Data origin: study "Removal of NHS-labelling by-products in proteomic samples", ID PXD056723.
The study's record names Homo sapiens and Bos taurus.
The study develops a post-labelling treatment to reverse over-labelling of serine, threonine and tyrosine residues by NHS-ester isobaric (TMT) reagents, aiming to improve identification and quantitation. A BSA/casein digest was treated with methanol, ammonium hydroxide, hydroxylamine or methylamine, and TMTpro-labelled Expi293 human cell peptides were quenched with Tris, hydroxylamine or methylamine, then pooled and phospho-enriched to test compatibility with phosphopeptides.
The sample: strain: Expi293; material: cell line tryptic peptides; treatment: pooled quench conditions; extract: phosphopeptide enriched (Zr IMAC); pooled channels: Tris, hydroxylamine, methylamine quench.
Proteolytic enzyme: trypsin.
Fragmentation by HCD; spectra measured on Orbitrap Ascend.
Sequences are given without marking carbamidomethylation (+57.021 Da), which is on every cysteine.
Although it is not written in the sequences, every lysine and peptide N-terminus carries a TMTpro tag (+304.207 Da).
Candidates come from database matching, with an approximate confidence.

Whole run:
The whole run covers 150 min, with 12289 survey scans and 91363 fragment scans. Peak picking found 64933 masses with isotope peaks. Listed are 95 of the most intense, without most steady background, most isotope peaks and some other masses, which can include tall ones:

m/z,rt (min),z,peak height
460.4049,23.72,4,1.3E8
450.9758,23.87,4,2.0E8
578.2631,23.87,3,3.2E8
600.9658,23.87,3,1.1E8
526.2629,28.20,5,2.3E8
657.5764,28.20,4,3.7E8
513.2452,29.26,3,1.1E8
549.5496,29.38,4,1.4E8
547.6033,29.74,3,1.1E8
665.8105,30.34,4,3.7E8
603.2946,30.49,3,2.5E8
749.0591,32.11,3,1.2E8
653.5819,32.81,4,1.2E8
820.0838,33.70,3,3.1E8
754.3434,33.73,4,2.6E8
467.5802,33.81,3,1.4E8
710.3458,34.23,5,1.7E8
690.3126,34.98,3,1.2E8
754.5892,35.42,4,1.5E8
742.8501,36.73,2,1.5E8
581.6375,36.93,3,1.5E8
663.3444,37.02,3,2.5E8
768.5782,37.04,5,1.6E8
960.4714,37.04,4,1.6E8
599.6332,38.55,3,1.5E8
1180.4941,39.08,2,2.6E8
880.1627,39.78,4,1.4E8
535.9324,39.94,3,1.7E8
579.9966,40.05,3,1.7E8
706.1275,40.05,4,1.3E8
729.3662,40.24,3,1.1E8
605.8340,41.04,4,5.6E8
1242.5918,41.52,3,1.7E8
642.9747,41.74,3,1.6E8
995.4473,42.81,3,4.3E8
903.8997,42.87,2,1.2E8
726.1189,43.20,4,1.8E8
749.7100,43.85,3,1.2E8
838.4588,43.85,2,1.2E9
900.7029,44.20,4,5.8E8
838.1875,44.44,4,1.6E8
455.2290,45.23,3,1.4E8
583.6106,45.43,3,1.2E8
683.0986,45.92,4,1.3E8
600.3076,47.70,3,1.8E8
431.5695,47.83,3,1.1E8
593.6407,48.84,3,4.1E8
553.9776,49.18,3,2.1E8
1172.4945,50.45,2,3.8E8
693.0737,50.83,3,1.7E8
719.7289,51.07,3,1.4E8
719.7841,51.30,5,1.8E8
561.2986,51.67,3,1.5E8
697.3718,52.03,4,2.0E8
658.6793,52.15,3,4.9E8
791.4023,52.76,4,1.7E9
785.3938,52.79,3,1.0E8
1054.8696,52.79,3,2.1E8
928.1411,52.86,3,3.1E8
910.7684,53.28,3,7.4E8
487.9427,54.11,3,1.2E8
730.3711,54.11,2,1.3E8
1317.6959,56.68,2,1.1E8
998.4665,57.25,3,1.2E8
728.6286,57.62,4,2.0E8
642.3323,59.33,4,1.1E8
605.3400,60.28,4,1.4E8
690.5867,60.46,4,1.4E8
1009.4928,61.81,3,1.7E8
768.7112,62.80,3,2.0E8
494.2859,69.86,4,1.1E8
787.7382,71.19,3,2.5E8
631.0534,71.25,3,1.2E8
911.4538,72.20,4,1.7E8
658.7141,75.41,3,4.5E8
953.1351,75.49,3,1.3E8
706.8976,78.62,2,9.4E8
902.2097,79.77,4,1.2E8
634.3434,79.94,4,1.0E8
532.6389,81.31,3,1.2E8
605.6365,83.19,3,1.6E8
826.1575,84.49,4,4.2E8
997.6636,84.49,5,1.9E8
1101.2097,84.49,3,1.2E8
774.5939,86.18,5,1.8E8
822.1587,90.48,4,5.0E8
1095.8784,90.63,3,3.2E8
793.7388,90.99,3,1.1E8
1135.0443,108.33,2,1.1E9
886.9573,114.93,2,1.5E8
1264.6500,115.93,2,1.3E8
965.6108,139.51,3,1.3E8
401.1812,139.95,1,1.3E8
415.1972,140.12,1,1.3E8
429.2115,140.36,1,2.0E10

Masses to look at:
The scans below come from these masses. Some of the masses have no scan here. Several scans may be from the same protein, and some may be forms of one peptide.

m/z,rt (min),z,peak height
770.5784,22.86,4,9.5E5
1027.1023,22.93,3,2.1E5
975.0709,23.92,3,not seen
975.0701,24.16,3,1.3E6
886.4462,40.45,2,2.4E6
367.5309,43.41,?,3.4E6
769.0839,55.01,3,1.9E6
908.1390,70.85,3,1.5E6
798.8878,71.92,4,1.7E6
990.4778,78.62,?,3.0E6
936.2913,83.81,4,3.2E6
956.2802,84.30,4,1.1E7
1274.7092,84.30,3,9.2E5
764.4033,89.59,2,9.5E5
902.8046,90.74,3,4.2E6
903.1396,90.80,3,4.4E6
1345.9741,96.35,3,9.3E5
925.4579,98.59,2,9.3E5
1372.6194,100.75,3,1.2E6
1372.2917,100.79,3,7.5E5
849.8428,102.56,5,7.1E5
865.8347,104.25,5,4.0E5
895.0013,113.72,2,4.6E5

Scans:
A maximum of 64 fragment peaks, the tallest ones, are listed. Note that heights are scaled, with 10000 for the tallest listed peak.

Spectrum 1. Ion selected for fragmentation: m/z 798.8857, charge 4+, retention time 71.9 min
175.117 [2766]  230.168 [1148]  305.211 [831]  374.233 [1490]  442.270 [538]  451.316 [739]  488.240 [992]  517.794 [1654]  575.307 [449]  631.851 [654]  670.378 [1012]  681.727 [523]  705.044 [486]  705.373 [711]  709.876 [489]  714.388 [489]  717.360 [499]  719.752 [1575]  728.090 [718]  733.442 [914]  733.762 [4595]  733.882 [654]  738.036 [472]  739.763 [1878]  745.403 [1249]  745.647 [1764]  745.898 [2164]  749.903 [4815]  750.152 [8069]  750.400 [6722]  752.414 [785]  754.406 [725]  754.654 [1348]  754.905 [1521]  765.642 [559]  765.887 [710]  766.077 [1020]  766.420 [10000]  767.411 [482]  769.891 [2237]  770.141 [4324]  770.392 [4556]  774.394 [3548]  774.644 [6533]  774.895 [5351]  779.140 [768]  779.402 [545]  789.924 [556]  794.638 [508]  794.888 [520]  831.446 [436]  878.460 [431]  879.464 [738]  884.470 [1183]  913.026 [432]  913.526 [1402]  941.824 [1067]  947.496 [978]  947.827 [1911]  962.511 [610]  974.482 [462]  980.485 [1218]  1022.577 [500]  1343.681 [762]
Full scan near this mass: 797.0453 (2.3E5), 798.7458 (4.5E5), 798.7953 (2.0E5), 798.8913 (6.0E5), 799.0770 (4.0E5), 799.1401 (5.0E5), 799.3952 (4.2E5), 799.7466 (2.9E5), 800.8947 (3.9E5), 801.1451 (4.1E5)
Matches:
1. HLDVDLDRQS[Phospho]LS[Phospho]SIDKNPSER - low
2. HLDVDLDRQS[Phospho]LSS[Phospho]IDKNPSER - low
Source protein: Brefeldin A-inhibited guanine nucleotide-exchange protein 2 (ARFGEF2, Q9Y6D5)
Explained peaks, assuming the first: 175.117 y1, 488.240 y4, 517.794 y6²⁺, 575.307 y7²⁺, 631.851 y8²⁺, 442.270 b1, 670.378 b3, 884.470 b5, 709.876 y10-H3PO4²⁺, 766.420 y11-H3PO4²⁺, 789.924 b11-H3PO4²⁺, 774.394 p-H3PO4⁴⁺, 794.638 p-NH3⁴⁺, 305.211 whole tag, 774.644 p-H3PO4⁴⁺ isotope, 774.895 p-H3PO4⁴⁺ 2nd isotope, 794.888 p-NH3⁴⁺ isotope

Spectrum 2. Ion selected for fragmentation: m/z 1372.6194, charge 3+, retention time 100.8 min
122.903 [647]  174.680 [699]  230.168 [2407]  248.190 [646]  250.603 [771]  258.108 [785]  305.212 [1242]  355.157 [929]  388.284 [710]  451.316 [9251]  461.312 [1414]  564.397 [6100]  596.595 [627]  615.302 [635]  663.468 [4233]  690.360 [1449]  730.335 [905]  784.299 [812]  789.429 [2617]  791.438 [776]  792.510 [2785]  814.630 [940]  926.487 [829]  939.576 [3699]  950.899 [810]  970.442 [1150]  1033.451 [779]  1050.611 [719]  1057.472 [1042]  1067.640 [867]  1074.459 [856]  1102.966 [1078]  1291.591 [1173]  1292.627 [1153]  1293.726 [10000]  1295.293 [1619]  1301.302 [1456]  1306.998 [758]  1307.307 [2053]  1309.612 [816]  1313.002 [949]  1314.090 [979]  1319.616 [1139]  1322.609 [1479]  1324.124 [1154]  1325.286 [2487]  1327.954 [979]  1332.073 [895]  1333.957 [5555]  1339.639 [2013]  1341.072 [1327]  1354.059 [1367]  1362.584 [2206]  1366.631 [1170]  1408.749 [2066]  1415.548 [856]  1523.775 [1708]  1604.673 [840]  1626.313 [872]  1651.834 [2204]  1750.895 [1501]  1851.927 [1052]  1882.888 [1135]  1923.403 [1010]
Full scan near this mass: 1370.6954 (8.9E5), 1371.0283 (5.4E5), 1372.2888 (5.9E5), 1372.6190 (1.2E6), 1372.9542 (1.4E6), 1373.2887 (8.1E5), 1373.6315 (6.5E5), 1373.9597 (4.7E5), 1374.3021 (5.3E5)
Matches:
1. RCS[Phospho]VTS[Phospho]MESTVSSGTQTTVQDDPEQFEVIK picked at isotope +1 - very low
2. RCS[Phospho]VT[Phospho]SMESTVSSGTQTTVQDDPEQFEVIK picked at isotope +1 - very low
3. RCS[Phospho]VTSMESTVSS[Phospho]GTQTTVQDDPEQFEVIK picked at isotope +1 - very low
4. RCS[Phospho]VTSMESTVS[Phospho]SGTQTTVQDDPEQFEVIK picked at isotope +1 - very low
Source protein: Brefeldin A-inhibited guanine nucleotide-exchange protein 2 (ARFGEF2, Q9Y6D5), if the peptide is right
Explained peaks, assuming the first: 451.316 y1, 564.397 y2, 663.468 y3, 792.510 y4, 939.576 y5, 1067.640 y6, 1293.726 y8, 1408.749 y9, 1523.775 y10, 1651.834 y11, 1750.895 y12, 1851.927 y13, 926.487 y13²⁺, 461.312 b1, 1415.548 b8, 1354.059 b21²⁺, 1050.611 y6-NH3, 690.360 b3-H3PO4, 789.429 b4-H3PO4, 970.442 b5-H2O, 1057.472 b6-H3PO4, 1362.584 b22-H3PO4²⁺, 1339.639 p-H3PO4³⁺, 1366.631 p-NH3³⁺, 258.108 int(EQ), 355.157 int(PEQ), 730.335 int(PEQFEV), 305.212 whole tag

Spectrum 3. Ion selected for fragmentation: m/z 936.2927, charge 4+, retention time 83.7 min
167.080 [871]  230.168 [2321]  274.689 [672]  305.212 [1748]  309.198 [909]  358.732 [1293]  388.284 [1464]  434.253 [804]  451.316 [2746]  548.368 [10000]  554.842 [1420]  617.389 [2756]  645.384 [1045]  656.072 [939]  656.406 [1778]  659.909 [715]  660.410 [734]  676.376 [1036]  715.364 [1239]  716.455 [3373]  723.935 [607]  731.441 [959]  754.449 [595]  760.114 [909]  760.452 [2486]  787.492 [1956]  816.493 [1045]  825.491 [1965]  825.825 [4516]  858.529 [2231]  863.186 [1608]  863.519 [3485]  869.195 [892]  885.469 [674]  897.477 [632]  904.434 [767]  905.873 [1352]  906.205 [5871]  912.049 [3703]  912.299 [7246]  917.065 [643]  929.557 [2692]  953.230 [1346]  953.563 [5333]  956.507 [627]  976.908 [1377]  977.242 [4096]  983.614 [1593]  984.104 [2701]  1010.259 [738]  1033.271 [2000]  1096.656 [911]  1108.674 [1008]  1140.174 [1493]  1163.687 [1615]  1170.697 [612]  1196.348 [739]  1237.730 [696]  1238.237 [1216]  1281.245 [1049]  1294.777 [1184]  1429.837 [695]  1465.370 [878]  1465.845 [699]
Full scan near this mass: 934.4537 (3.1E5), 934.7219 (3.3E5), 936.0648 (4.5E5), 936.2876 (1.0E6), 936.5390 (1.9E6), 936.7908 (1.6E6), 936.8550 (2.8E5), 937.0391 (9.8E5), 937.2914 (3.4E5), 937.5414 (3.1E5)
Matches:
1. ELEKPIQSKPQSPVIQAAAVS[Phospho]PK - high
Source protein: Brefeldin A-inhibited guanine nucleotide-exchange protein 2 (ARFGEF2, Q9Y6D5)
Explained peaks: 451.316 y1, 548.368 y2, 274.689 y2²⁺, 715.364 y3, 885.469 y5, 956.507 y6, 434.253 b1, 676.376 b3, 1108.674 b4, 554.842 b4²⁺, 659.909 b6²⁺, 723.935 b7²⁺, 656.072 b9³⁺, 760.114 b12³⁺, 1237.730 b14²⁺, 825.491 b14³⁺, 863.186 b15³⁺, 905.873 b16³⁺, 929.557 b17³⁺, 953.230 b18³⁺, 976.908 b19³⁺, 617.389 y3-H3PO4, 309.198 y3-H3PO4²⁺, 716.455 y4-H3PO4, 358.732 y4-H3PO4²⁺, 787.492 y5-H3PO4, 858.529 y6-H3PO4, 1170.697 y9-H3PO4, 1163.687 y17-H3PO4²⁺, 1429.837 b7-NH3, 305.212 whole tag, 656.406 b9³⁺ isotope, 660.410 b6²⁺ isotope, 825.825 b14³⁺ isotope, 863.519 b15³⁺ isotope, 977.242 b19³⁺ isotope, 1238.237 b14²⁺ isotope

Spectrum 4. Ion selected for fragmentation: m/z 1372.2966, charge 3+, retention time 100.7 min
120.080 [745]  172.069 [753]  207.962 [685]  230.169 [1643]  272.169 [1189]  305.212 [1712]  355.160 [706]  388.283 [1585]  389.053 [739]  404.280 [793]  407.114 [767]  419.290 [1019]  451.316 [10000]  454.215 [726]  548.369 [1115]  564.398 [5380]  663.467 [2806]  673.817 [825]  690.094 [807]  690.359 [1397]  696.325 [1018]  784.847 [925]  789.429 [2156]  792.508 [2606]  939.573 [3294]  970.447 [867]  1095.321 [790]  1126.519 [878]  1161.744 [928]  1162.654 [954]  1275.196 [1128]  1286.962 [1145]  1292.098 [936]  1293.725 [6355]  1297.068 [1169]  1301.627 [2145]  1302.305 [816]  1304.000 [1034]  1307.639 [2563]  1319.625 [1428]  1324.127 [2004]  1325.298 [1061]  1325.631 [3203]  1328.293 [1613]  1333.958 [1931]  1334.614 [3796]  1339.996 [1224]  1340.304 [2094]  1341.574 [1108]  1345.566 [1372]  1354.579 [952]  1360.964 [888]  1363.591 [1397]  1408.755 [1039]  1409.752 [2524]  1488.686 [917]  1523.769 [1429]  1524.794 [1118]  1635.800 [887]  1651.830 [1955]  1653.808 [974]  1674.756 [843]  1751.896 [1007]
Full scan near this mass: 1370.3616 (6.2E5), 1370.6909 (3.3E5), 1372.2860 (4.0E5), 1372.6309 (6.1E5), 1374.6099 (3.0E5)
Matches:
1. RCS[Phospho]VTSMESTVSS[Phospho]GTQTTVQDDPEQFEVIK - very low
2. RCS[Phospho]VTSMESTVS[Phospho]SGTQTTVQDDPEQFEVIK - very low
3. RCS[Phospho]VTSMES[Phospho]TVSSGTQTTVQDDPEQFEVIK - very low
4. RCS[Phospho]VTS[Phospho]MESTVSSGTQTTVQDDPEQFEVIK - very low
Source protein: Brefeldin A-inhibited guanine nucleotide-exchange protein 2 (ARFGEF2, Q9Y6D5), if the peptide is right
Explained peaks, assuming the first: 451.316 y1, 564.398 y2, 663.467 y3, 792.508 y4, 939.573 y5, 1293.725 y8, 1408.755 y9, 1523.769 y10, 1651.830 y11, 690.359 b3-H3PO4, 789.429 b4-H3PO4, 970.447 b5-H2O, 355.160 int(PEQ), 120.080 F immonium, 305.212 whole tag

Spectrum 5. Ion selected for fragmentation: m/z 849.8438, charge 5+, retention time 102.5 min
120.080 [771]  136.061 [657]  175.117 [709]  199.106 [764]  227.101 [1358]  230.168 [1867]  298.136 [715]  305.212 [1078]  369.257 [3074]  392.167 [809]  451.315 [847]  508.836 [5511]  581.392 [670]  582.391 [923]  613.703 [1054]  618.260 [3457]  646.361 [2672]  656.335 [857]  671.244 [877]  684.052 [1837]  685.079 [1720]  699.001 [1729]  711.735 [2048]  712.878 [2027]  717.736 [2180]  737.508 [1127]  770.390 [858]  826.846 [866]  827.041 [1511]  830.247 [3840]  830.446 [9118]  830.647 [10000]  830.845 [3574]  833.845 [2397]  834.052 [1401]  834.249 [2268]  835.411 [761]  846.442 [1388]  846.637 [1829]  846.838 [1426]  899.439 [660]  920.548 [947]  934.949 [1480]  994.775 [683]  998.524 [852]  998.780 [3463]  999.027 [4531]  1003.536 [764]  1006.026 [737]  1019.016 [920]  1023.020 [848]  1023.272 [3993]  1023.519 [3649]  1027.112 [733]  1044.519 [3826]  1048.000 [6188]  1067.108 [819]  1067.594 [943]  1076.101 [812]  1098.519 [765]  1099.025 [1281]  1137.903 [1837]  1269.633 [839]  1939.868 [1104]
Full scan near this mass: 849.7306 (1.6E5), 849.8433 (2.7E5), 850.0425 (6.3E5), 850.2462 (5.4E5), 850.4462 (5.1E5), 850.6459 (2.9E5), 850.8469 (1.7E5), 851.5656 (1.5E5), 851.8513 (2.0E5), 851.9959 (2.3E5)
Matches:
1. KPLS[Phospho]PVRDNIQLTPEAEEDIFNKPECGR - high
Source protein: Exonuclease 1 (EXO1, Q9UQ84)
Explained peaks: 175.117 y1, 392.167 y3, 618.260 y5, 656.335 y8²⁺, 712.878 y9²⁺, 770.390 y10²⁺, 899.439 y12²⁺, 934.949 y13²⁺, 1048.000 y15²⁺, 699.001 y15³⁺, 1098.519 y16²⁺, 1044.519 y24³⁺, 737.508 b1, 369.257 b1²⁺, 646.361 b11³⁺, 684.052 b12³⁺, 1076.101 b13²⁺, 717.736 b13³⁺, 508.836 b4-H3PO4²⁺, 1027.112 b13-H3PO4²⁺, 1067.594 b13-NH3²⁺, 830.247 p-H3PO4⁵⁺, 846.442 p-NH3⁵⁺, 199.106 int(TP), 227.101 int(PE), 298.136 int(PEA), 671.244 int(PEAEED), 120.080 F immonium, 305.212 whole tag, 830.446 p-H3PO4⁵⁺ isotope, 830.647 p-H3PO4⁵⁺ 2nd isotope, 830.845 p-H3PO4⁵⁺ 3rd isotope, 846.637 p-NH3⁵⁺ isotope, 846.838 p-NH3⁵⁺ 2nd isotope, 1099.025 y16²⁺ isotope

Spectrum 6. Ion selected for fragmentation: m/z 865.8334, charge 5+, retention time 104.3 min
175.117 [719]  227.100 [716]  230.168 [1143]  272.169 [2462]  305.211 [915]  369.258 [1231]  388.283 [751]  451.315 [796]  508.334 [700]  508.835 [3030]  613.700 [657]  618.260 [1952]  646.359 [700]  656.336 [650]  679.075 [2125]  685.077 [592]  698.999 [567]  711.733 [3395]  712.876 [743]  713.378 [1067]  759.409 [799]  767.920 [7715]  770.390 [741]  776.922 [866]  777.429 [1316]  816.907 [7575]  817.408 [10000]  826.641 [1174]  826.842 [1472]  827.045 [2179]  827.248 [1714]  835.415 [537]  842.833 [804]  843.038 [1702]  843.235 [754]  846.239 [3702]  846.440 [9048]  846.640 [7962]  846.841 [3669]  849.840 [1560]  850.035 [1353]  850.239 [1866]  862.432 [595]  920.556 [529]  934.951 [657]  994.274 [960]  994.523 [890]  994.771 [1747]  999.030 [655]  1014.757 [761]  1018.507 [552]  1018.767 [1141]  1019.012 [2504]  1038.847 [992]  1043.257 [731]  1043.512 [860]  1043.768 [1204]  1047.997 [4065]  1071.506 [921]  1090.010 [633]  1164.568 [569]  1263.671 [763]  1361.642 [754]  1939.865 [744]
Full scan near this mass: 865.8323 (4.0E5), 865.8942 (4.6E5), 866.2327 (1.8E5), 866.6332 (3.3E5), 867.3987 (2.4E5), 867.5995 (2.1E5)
Relative to scan 5, the neutral mass is about 79.95 Da heavier. The peaks in common include scan 5's y1, y5, y8²⁺, y9²⁺, y10²⁺, y13²⁺, y15²⁺ and y15³⁺.
Matches:
1. KPLS[Phospho]PVRDNIQLT[Phospho]PEAEEDIFNKPECGR - fairly high
Source protein: Exonuclease 1 (EXO1, Q9UQ84)
Explained peaks: 175.117 y1, 618.260 y5, 656.336 y8²⁺, 712.876 y9²⁺, 770.390 y10²⁺, 934.951 y13²⁺, 1047.997 y15²⁺, 698.999 y15³⁺, 369.258 b1²⁺, 646.359 b11³⁺, 508.835 b4-H3PO4²⁺, 846.239 p-H3PO4⁵⁺, 862.432 p-NH3⁵⁺, 305.211 whole tag, 713.378 y9²⁺ isotope, 846.440 p-H3PO4⁵⁺ isotope, 846.640 p-H3PO4⁵⁺ 2nd isotope, 846.841 p-H3PO4⁵⁺ 3rd isotope

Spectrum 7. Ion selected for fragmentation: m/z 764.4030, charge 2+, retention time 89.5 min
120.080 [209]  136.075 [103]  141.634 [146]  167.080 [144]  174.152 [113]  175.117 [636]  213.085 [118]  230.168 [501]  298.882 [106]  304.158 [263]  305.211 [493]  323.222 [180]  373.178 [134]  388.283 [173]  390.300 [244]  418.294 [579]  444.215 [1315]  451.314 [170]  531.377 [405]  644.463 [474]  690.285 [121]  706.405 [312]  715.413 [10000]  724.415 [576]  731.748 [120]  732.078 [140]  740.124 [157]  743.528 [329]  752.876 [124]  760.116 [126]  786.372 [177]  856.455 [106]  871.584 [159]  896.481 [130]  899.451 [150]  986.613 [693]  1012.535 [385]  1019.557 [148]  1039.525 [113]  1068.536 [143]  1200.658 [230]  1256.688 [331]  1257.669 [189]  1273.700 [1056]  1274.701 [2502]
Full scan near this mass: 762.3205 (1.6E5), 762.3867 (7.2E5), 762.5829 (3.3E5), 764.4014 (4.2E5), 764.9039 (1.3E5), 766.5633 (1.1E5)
Matches:
1. LLIVQDAS[Phospho]ER - high
Source protein: STARD3 N-terminal-like protein (STARD3NL, O95772)
Explained peaks: 175.117 y1, 304.158 y2, 418.294 b1, 531.377 b2, 644.463 b3, 743.528 b4, 871.584 b5, 986.613 b6, 373.178 y3-H3PO4, 444.215 y4-H3PO4, 786.372 y7-H3PO4, 899.451 y8-H3PO4, 1012.535 y9-H3PO4, 390.300 a1, 715.413 p-H3PO4²⁺, 305.211 whole tag

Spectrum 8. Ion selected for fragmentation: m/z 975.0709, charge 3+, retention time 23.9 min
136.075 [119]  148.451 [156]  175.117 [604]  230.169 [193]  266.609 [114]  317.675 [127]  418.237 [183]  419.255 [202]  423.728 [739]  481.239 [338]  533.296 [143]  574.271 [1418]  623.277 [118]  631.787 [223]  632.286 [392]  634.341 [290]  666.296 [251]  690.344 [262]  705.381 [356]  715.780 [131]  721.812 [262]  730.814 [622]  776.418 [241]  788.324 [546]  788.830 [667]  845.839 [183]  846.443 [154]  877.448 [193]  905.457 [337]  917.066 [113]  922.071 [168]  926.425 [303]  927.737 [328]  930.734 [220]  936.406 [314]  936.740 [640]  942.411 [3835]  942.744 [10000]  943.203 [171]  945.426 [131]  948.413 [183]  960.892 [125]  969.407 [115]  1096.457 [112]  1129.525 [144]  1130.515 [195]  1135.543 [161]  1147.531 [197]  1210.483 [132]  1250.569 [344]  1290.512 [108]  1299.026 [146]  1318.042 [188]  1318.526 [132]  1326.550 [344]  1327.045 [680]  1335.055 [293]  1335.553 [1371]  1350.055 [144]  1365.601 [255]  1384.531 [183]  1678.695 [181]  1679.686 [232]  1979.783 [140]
Matches:
1. NNTAAETEDDES[Phospho]DGEDRGGGTSGVR - high
Source protein: Isoform 2 of Nipped-B-like protein (NIPBL, Q6KC79-2)
Explained peaks: 175.117 y1, 418.237 y4, 690.344 y8, 846.443 y9, 423.728 y9²⁺, 481.239 y10²⁺, 1147.531 y12, 574.271 y12²⁺, 631.787 y13²⁺, 419.255 b1, 533.296 b2, 634.341 b3, 705.381 b4, 776.418 b5, 905.457 b6, 1135.543 b8, 1250.569 b9, 1365.601 b10, 1129.525 y12-H2O, 1130.515 y12-NH3, 623.277 y13-NH3²⁺, 666.296 y14-H3PO4²⁺, 730.814 y15-H3PO4²⁺, 788.324 y16-H3PO4²⁺, 845.839 y17-H3PO4²⁺, 960.892 y19-H3PO4²⁺, 1096.457 y22-H3PO4²⁺, 1678.695 b13-H3PO4, 1979.783 b16-H3PO4, 942.411 p-H3PO4³⁺, 788.830 y16-H3PO4²⁺ isotope, 942.744 p-H3PO4³⁺ isotope, 1679.686 b13-H3PO4 isotope

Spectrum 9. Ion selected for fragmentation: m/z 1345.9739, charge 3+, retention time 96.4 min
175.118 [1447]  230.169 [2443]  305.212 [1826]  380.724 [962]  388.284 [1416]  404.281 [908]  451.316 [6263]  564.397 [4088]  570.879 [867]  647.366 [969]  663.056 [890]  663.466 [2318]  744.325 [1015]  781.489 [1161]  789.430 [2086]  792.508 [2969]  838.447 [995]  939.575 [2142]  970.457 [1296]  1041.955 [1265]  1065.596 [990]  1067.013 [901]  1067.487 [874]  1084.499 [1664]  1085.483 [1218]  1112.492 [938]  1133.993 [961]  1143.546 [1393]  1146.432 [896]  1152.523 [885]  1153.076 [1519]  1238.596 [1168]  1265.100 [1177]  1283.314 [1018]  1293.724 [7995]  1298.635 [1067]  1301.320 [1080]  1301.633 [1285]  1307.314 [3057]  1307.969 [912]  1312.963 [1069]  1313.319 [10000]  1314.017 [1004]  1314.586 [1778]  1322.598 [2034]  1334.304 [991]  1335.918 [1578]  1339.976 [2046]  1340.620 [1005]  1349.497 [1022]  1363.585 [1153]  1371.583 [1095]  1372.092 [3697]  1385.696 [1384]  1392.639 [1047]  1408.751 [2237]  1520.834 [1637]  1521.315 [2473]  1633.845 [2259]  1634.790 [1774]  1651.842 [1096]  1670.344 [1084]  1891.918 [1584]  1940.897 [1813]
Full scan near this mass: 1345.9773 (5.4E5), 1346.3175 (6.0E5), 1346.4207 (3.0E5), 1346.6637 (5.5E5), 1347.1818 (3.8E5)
Matches:
1. RCSVTSMESTVSS[Phospho]GTQTTVQDDPEQFEVIK picked at isotope +1 - very low
2. RCSVTSMESTVS[Phospho]SGTQTTVQDDPEQFEVIK picked at isotope +1 - very low
3. RCS[Phospho]VTSMESTVSSGTQTTVQDDPEQFEVIK picked at isotope +1 - very low
4. RCSVTSMES[Phospho]TVSSGTQTTVQDDPEQFEVIK picked at isotope +1 - very low
Source protein: Brefeldin A-inhibited guanine nucleotide-exchange protein 2 (ARFGEF2, Q9Y6D5), if the peptide is right
Explained peaks, assuming the first: 451.316 y1, 564.397 y2, 663.466 y3, 792.508 y4, 939.575 y5, 1293.724 y8, 647.366 y8²⁺, 1408.751 y9, 1651.842 y11, 1041.955 b16²⁺, 1371.583 b22²⁺, 789.430 b4-H2O, 1133.993 b18-H2O²⁺, 1143.546 b19-H3PO4²⁺, 1322.598 b22-H3PO4²⁺, 1312.963 p-H3PO4³⁺, 305.212 whole tag, 1372.092 b22²⁺ isotope

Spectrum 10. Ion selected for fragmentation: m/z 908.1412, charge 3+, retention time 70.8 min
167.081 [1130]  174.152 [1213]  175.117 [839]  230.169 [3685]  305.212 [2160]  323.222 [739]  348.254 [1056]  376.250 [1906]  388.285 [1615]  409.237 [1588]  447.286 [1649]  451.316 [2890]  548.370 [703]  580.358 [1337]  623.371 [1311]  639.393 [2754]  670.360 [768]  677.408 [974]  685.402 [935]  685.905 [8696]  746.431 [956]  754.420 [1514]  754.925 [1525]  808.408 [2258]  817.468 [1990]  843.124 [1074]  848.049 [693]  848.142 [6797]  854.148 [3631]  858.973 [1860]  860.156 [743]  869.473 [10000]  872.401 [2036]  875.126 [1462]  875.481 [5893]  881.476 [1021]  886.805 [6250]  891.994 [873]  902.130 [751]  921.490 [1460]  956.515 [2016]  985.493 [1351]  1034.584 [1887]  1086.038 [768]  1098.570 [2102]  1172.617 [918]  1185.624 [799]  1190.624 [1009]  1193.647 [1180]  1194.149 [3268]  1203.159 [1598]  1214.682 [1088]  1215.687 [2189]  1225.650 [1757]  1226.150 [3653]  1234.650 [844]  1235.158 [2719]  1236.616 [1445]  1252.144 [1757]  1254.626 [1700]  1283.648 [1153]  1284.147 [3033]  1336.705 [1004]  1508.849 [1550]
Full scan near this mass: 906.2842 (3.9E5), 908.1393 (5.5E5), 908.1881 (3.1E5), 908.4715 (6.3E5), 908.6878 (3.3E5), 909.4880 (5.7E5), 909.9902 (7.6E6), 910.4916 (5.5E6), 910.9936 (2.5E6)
Matches:
1. AAM[Oxidation]YDIISS[Phospho]PSKDSTK - fairly high
2. AAM[Oxidation]YDIIS[Phospho]SPSKDSTK - very low
Source protein: Isoform 2 of Nipped-B-like protein (NIPBL, Q6KC79-2) (or a close relative)
Explained peaks, assuming the first: 451.316 y1, 639.393 y3, 754.420 y4, 685.905 y7²⁺, 869.473 y10²⁺, 376.250 b1, 447.286 b2, 872.401 b5, 985.493 b6, 1098.570 b7, 1185.624 b8, 1086.038 b14²⁺, 808.408 b5-CH4SO, 921.490 b6-CH4SO, 1034.584 b7-CH4SO, 1254.626 b9-H3PO4, 348.254 a1, 875.481 p-H3PO4³⁺, 886.805 p-CH4SO³⁺, 902.130 p-H2O³⁺, 305.212 whole tag

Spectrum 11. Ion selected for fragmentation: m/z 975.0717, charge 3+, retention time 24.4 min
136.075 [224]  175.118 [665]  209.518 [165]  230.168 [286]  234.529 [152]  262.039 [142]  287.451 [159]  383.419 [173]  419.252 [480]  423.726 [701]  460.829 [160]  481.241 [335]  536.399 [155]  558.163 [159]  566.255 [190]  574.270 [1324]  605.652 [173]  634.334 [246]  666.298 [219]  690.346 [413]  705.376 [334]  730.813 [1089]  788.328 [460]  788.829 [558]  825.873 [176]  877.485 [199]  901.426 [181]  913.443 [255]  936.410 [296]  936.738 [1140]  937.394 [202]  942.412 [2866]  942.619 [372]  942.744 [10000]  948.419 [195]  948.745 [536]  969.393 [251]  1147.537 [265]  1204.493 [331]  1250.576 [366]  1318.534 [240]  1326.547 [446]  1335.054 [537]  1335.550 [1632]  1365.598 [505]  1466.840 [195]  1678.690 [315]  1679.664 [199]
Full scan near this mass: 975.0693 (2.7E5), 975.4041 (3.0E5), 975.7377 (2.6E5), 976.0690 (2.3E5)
Same precursor as scan 8 and at about the same time. The peaks in common include that scan's b9, b10, y1, y8, y9²⁺, y10²⁺, y12 and y12²⁺.
Matches:
1. NNTAAETEDDES[Phospho]DGEDRGGGTSGVR - fairly high
Source protein: Isoform 2 of Nipped-B-like protein (NIPBL, Q6KC79-2)
Explained peaks: 175.118 y1, 690.346 y8, 423.726 y9²⁺, 481.241 y10²⁺, 1147.537 y12, 574.270 y12²⁺, 419.252 b1, 634.334 b3, 705.376 b4, 1250.576 b9, 1365.598 b10, 666.298 y14-H3PO4²⁺, 730.813 y15-H3PO4²⁺, 788.328 y16-H3PO4²⁺, 1678.690 b13-H3PO4, 1204.493 b21-H3PO4²⁺, 942.412 p-H3PO4³⁺, 969.393 p-NH3³⁺, 788.829 y16-H3PO4²⁺ isotope

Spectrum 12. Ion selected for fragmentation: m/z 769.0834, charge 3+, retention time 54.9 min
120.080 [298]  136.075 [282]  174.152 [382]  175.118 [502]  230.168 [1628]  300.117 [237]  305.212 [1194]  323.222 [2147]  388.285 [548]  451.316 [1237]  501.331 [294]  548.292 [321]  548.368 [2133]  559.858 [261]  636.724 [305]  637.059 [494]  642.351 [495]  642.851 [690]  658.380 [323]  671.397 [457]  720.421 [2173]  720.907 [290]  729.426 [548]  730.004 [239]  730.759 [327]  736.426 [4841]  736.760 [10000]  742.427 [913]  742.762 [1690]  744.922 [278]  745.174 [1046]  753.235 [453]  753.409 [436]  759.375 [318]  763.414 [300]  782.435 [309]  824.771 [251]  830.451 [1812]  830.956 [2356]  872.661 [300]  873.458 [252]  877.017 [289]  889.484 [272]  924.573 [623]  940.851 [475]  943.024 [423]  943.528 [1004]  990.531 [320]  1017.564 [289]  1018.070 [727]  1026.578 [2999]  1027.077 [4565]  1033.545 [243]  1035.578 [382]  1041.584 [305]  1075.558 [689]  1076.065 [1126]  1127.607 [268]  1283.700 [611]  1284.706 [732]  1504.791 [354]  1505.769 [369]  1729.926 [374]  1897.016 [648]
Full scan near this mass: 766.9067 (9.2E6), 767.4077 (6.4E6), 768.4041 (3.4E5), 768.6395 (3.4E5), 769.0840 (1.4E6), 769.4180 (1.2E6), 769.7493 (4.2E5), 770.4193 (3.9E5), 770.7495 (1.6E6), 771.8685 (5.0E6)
Matches: unassigned

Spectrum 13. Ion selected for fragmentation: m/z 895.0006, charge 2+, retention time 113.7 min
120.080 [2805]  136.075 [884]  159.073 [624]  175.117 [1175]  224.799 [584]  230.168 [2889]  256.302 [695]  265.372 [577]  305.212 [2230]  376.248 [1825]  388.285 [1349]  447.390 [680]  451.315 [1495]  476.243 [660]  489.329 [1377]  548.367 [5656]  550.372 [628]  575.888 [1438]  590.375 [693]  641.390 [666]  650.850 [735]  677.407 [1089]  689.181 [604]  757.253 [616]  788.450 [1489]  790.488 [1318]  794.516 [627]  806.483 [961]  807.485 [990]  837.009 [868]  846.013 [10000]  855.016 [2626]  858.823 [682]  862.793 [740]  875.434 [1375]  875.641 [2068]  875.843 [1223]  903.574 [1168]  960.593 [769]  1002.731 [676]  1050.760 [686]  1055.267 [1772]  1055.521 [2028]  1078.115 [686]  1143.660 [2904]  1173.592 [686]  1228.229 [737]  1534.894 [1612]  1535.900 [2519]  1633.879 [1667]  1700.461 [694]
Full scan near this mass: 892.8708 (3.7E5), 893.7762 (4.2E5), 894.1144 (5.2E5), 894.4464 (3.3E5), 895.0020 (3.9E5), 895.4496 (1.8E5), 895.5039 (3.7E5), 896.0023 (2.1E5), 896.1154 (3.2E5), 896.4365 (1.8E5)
Matches:
1. AITSLLGGGS[Phospho]PK - high
Source protein: Isoform 2 of Nipped-B-like protein (NIPBL, Q6KC79-2) (or a close relative)
Explained peaks: 451.315 y1, 548.367 y2, 376.248 b1, 489.329 b2, 590.375 b3, 677.407 b4, 790.488 b5, 903.574 b6, 960.593 b7, 788.450 y6-H3PO4, 1143.660 b10-H3PO4, 846.013 p-H3PO4²⁺, 305.212 whole tag

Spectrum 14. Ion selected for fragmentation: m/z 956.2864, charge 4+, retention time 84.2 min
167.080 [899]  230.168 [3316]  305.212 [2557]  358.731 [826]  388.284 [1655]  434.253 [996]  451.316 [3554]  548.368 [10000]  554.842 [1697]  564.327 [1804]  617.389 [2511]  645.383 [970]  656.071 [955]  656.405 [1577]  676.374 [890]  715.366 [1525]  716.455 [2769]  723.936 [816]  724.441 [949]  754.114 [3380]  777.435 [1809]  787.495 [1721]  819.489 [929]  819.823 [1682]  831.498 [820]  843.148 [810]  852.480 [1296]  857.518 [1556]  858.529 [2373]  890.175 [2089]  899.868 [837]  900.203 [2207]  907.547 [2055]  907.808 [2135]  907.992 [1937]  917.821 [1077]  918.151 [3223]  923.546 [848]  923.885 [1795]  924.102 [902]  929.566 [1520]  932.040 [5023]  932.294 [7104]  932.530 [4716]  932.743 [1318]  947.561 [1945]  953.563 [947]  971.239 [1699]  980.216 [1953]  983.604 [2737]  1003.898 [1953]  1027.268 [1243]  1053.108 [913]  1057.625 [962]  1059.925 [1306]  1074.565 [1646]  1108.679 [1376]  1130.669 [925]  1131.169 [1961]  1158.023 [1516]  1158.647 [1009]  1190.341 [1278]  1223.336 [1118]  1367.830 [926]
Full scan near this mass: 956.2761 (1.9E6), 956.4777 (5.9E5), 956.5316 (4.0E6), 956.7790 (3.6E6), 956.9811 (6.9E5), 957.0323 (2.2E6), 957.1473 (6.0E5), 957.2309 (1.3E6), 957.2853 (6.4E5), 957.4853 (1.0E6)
Against scan 3, the neutral mass is about 79.97 Da heavier. The peaks in common include that scan's b3, b4, b4²⁺, b7²⁺, b9³⁺, y1, y2 and y3. Moved by the same mass, divided by the ion's charge: scan 3's b16³⁺ to 932.530.
Matches:
1. ELEKPIQSKPQS[Phospho]PVIQAAAVS[Phospho]PK - fairly high
Source protein: Brefeldin A-inhibited guanine nucleotide-exchange protein 2 (ARFGEF2, Q9Y6D5)
Explained peaks: 451.316 y1, 548.368 y2, 715.366 y3, 434.253 b1, 676.374 b3, 1108.679 b4, 554.842 b4²⁺, 723.936 b7²⁺, 983.604 b9²⁺, 656.071 b9³⁺, 932.530 b16³⁺, 617.389 y3-H3PO4, 716.455 y4-H3PO4, 358.731 y4-H3PO4²⁺, 787.495 y5-H3PO4, 858.529 y6-H3PO4, 929.566 y7-H3PO4, 1057.625 y8-H3PO4, 1130.669 b12-H3PO4²⁺, 305.212 whole tag, 656.405 b9³⁺ isotope, 724.441 b7²⁺ isotope, 1131.169 b12-H3PO4²⁺ isotope

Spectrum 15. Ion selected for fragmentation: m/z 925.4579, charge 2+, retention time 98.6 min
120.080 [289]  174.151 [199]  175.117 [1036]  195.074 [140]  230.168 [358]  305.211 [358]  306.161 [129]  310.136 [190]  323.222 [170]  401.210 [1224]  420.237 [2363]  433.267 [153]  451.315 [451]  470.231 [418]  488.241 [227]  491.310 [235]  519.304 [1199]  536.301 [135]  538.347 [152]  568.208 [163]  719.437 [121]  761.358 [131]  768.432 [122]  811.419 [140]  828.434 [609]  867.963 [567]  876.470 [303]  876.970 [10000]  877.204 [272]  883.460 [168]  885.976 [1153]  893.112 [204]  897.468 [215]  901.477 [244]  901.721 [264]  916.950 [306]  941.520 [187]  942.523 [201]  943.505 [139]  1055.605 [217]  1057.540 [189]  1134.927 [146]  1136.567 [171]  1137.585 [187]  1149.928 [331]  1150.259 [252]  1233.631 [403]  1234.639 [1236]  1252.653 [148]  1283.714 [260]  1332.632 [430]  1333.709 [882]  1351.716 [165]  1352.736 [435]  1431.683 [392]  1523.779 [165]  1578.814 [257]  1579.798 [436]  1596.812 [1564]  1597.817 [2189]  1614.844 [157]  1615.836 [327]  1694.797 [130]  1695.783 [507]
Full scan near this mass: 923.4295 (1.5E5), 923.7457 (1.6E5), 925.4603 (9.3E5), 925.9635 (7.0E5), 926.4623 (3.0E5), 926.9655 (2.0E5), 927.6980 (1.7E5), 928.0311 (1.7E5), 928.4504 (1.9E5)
Matches:
1. DVPPDILLDS[Phospho]PER - high
Source protein: Isoform 2 of Nipped-B-like protein (NIPBL, Q6KC79-2) (or a close relative)
Explained peaks: 175.117 y1, 401.210 y3, 568.208 y4, 420.237 b1, 519.304 b2, 828.434 b5, 941.520 b6, 470.231 y4-H3PO4, 811.419 y7-H3PO4, 1233.631 y11-H3PO4, 1431.683 b10-H2O, 491.310 a2, 876.470 p-H3PO4²⁺, 916.950 p-NH3²⁺, 310.136 int(PPD), 536.301 int(PPDIL), 305.211 whole tag, 942.523 b6 isotope

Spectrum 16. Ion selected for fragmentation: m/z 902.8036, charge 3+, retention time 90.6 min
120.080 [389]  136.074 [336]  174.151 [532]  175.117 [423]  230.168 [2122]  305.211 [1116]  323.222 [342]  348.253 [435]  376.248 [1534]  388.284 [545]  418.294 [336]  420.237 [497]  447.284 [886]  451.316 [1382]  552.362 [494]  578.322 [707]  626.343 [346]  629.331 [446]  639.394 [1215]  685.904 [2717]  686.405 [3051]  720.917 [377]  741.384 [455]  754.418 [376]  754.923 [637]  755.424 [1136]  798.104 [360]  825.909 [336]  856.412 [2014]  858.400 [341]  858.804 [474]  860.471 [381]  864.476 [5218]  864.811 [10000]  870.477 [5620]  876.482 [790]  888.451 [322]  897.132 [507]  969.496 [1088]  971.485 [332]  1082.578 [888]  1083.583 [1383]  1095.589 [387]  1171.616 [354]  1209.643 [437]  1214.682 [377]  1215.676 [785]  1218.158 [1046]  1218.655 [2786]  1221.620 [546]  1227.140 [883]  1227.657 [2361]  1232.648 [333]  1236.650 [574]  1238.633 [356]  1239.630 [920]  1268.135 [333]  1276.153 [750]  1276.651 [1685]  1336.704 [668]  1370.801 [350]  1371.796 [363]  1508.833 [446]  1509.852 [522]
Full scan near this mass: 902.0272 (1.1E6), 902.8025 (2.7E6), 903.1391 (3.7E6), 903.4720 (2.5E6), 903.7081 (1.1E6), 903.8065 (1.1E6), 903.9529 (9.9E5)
Compared with scan 10, the neutral mass is about 16.01 Da lighter. The peaks in common include that scan's b1, b2, y1, y3, y4 and y7²⁺. Shifted by that mass: that scan's b6 to 969.496, b7 to 1082.578.
Matches:
1. AAMYDIISS[Phospho]PSKDSTK - medium
2. AAMYDIIS[Phospho]SPSKDSTK - very low
Source protein: Isoform 2 of Nipped-B-like protein (NIPBL, Q6KC79-2) (or a close relative)
Explained peaks, assuming the first: 451.316 y1, 552.362 y2, 639.394 y3, 754.418 y4, 1370.801 y7, 685.904 y7²⁺, 376.248 b1, 447.284 b2, 578.322 b3, 741.384 b4, 856.412 b5, 969.496 b6, 1082.578 b7, 1238.633 b9-H3PO4, 348.253 a1, 897.132 p-NH3³⁺, 136.074 Y immonium, 305.211 whole tag, 686.405 y7²⁺ isotope, 1371.796 y7 isotope

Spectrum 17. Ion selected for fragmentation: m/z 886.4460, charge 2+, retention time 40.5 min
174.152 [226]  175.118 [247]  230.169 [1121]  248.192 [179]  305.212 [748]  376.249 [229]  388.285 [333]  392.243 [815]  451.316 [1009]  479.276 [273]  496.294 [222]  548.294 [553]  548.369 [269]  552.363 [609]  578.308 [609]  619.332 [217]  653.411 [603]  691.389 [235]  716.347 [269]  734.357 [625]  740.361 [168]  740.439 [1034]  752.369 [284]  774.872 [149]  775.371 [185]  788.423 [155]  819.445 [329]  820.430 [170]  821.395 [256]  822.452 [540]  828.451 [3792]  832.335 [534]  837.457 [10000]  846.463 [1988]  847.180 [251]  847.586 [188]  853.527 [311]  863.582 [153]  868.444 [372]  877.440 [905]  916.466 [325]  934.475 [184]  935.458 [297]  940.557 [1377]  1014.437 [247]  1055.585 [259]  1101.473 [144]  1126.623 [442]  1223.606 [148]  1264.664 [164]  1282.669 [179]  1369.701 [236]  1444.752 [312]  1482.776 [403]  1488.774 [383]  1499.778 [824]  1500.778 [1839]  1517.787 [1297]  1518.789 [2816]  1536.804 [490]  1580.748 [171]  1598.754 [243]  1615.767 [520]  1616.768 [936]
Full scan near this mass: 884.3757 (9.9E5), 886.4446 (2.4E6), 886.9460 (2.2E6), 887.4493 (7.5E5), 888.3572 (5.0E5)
Matches:
1. SSS[Phospho]ADSLSTTK - high
Source protein: Exonuclease 1 (EXO1, Q9UQ84)
Explained peaks: 451.316 y1, 552.363 y2, 653.411 y3, 740.439 y4, 853.527 y5, 940.557 y6, 1055.585 y7, 1126.623 y8, 392.243 b1, 479.276 b2, 832.335 b5, 1282.669 y10-H3PO4, 548.294 b3-H3PO4, 619.332 b4-H3PO4, 734.357 b5-H3PO4, 821.395 b6-H3PO4, 934.475 b7-H3PO4, 1014.437 b7-H2O, 1101.473 b8-H2O, 1223.606 b10-H3PO4, 837.457 p-H3PO4²⁺, 877.440 p-H2O²⁺, 305.212 whole tag

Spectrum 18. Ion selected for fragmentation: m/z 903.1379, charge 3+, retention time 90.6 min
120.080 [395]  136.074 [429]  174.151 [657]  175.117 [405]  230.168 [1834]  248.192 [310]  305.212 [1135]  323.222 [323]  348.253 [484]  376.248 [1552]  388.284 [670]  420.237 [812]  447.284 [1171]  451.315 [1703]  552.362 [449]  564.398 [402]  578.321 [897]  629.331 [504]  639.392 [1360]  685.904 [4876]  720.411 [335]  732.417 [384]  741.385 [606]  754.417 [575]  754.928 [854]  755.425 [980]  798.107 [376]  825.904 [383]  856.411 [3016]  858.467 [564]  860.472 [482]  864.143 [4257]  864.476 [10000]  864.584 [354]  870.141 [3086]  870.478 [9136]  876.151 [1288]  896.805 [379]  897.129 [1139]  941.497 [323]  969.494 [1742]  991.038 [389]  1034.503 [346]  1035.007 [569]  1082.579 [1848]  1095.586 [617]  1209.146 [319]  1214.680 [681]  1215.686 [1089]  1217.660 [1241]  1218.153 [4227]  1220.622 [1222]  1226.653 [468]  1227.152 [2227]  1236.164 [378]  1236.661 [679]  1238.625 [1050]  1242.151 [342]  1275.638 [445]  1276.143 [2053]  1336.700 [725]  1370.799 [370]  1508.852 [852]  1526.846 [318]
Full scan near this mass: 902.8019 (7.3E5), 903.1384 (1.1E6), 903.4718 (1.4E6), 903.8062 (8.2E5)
Matches:
1. AAMYDIISS[Phospho]PSKDSTK picked at isotope +1 - fairly high
Source protein: Isoform 2 of Nipped-B-like protein (NIPBL, Q6KC79-2) (or a close relative)
Explained peaks: 451.315 y1, 552.362 y2, 639.392 y3, 754.417 y4, 1370.799 y7, 685.904 y7²⁺, 376.248 b1, 447.284 b2, 578.321 b3, 741.385 b4, 856.411 b5, 969.494 b6, 1082.579 b7, 1034.503 b13²⁺, 720.411 y8-H3PO4²⁺, 1526.846 y9-H3PO4, 1238.625 b9-H3PO4, 348.253 a1, 941.497 a6, 870.141 p-H3PO4³⁺, 896.805 p-H2O³⁺, 897.129 p-NH3³⁺, 732.417 int(PSKD), 136.074 Y immonium, 305.212 whole tag, 755.425 y4 isotope, 870.478 p-H3PO4³⁺ isotope, 1035.007 b13²⁺ isotope

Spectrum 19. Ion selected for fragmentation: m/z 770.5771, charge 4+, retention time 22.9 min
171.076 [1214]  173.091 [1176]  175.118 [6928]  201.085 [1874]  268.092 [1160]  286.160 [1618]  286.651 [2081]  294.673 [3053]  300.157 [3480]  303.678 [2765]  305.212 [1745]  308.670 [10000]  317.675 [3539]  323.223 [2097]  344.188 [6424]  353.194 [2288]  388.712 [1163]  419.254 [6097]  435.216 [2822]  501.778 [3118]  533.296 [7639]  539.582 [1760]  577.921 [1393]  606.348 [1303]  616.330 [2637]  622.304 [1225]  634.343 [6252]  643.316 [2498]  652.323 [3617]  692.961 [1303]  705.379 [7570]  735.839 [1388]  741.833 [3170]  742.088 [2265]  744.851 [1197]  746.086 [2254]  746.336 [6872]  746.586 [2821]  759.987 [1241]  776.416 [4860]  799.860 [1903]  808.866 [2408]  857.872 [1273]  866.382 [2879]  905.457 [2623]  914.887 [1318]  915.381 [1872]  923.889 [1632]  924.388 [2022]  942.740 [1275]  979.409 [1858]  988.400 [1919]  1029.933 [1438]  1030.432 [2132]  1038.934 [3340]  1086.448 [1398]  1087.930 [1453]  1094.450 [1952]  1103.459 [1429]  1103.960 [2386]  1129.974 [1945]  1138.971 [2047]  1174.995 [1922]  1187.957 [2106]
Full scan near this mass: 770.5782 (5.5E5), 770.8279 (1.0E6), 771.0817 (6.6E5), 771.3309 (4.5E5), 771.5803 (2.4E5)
Relative to scan 11, the neutral mass is about 156.09 Da heavier. The peaks in common include scan 11's b1, b3, b4 and y1. Shifted by that mass, divided by the ion's charge: that scan's y9²⁺ to 501.778 (y10²⁺ here), y12²⁺ to 652.323 (y13²⁺ here).
Matches:
1. NNTAAETEDDES[Phospho]DGEDRGGGTSGVRR - fairly high
Source protein: Isoform 2 of Nipped-B-like protein (NIPBL, Q6KC79-2)
Explained peaks: 175.118 y1, 501.778 y10²⁺, 652.323 y13²⁺, 435.216 y13³⁺, 1087.930 y20²⁺, 1187.957 y22²⁺, 419.254 b1, 533.296 b2, 634.343 b3, 705.379 b4, 776.416 b5, 905.457 b6, 643.316 y13-H2O²⁺, 808.866 y16-H3PO4²⁺, 866.382 y17-H3PO4²⁺, 923.889 y18-H3PO4²⁺, 1038.934 y20-H3PO4²⁺, 1103.459 y21-H3PO4²⁺, 1138.971 y22-H3PO4²⁺, 616.330 b3-H2O, 606.348 a3, 746.086 p-H3PO4⁴⁺, 173.091 int(TA), 201.085 int(AE), 305.212 whole tag, 746.336 p-H3PO4⁴⁺ isotope, 746.586 p-H3PO4⁴⁺ 2nd isotope, 924.388 y18-H3PO4²⁺ isotope, 1103.960 y21-H3PO4²⁺ isotope

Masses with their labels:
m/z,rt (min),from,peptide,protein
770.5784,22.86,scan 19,NNTAAETEDDES[Phospho]DGEDRGGGTSGVRR,NIPBL
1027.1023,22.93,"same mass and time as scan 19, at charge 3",NNTAAETEDDES[Phospho]DGEDRGGGTSGVRR,NIPBL
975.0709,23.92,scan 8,NNTAAETEDDES[Phospho]DGEDRGGGTSGVR,NIPBL
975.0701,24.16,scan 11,NNTAAETEDDES[Phospho]DGEDRGGGTSGVR,NIPBL
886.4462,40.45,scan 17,SSS[Phospho]ADSLSTTK,EXO1
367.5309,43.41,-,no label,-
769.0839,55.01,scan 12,no label,-
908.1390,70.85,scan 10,AAM[Oxidation]YDIISS[Phospho]PSKDSTK (site uncertain),NIPBL (or a close relative)
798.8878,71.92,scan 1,HLDVDLDRQS[Phospho]LS[Phospho]SIDKNPSER (site uncertain),ARFGEF2
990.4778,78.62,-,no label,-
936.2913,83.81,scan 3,ELEKPIQSKPQSPVIQAAAVS[Phospho]PK,ARFGEF2
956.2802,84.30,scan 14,ELEKPIQSKPQS[Phospho]PVIQAAAVS[Phospho]PK,ARFGEF2
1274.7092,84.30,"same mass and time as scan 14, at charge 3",ELEKPIQSKPQS[Phospho]PVIQAAAVS[Phospho]PK,ARFGEF2
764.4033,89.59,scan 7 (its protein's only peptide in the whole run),LLIVQDAS[Phospho]ER,STARD3NL (rests on one peptide)
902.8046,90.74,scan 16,AAMYDIISS[Phospho]PSKDSTK (site uncertain),NIPBL (or a close relative)
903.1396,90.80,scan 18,AAMYDIISS[Phospho]PSKDSTK picked at isotope +1,NIPBL (or a close relative)
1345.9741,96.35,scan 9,RCSVTSMESTVSS[Phospho]GTQTTVQDDPEQFEVIK picked at isotope +1 (only a guess),"ARFGEF2, if the peptide is right"
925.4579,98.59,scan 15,DVPPDILLDS[Phospho]PER,NIPBL (or a close relative)
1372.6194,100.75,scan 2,RCS[Phospho]VTS[Phospho]MESTVSSGTQTTVQDDPEQFEVIK picked at isotope +1 (only a guess),"ARFGEF2, if the peptide is right"
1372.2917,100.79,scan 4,RCS[Phospho]VTSMESTVSS[Phospho]GTQTTVQDDPEQFEVIK (only a guess),"ARFGEF2, if the peptide is right"
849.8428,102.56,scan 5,KPLS[Phospho]PVRDNIQLTPEAEEDIFNKPECGR,EXO1
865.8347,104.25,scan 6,KPLS[Phospho]PVRDNIQLT[Phospho]PEAEEDIFNKPECGR,EXO1
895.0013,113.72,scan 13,AITSLLGGGS[Phospho]PK,NIPBL (or a close relative)

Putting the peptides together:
- Scans 1, 3 and 14: 2 peptides of Brefeldin A-inhibited guanine nucleotide-exchange protein 2 (ARFGEF2, Q9Y6D5). These scans cover residues 207-229 and 1502-1522 of its 1785 residues. Scans 2, 4 and 9 may belong here too.
- Scans 5, 6 and 17: 2 peptides of Exonuclease 1 (EXO1, Q9UQ84). These scans cover residues 744-754 and 812-839 of its 846 residues.
- Scans 8, 10, 11, 13, 15, 16, 18 and 19: 5 peptides of Isoform 2 of Nipped-B-like protein (NIPBL, Q6KC79-2). These scans cover residues 309-321, 342-357 and 2649-2686 of its 2697 residues. 3 of the peptides could also come from a close relative.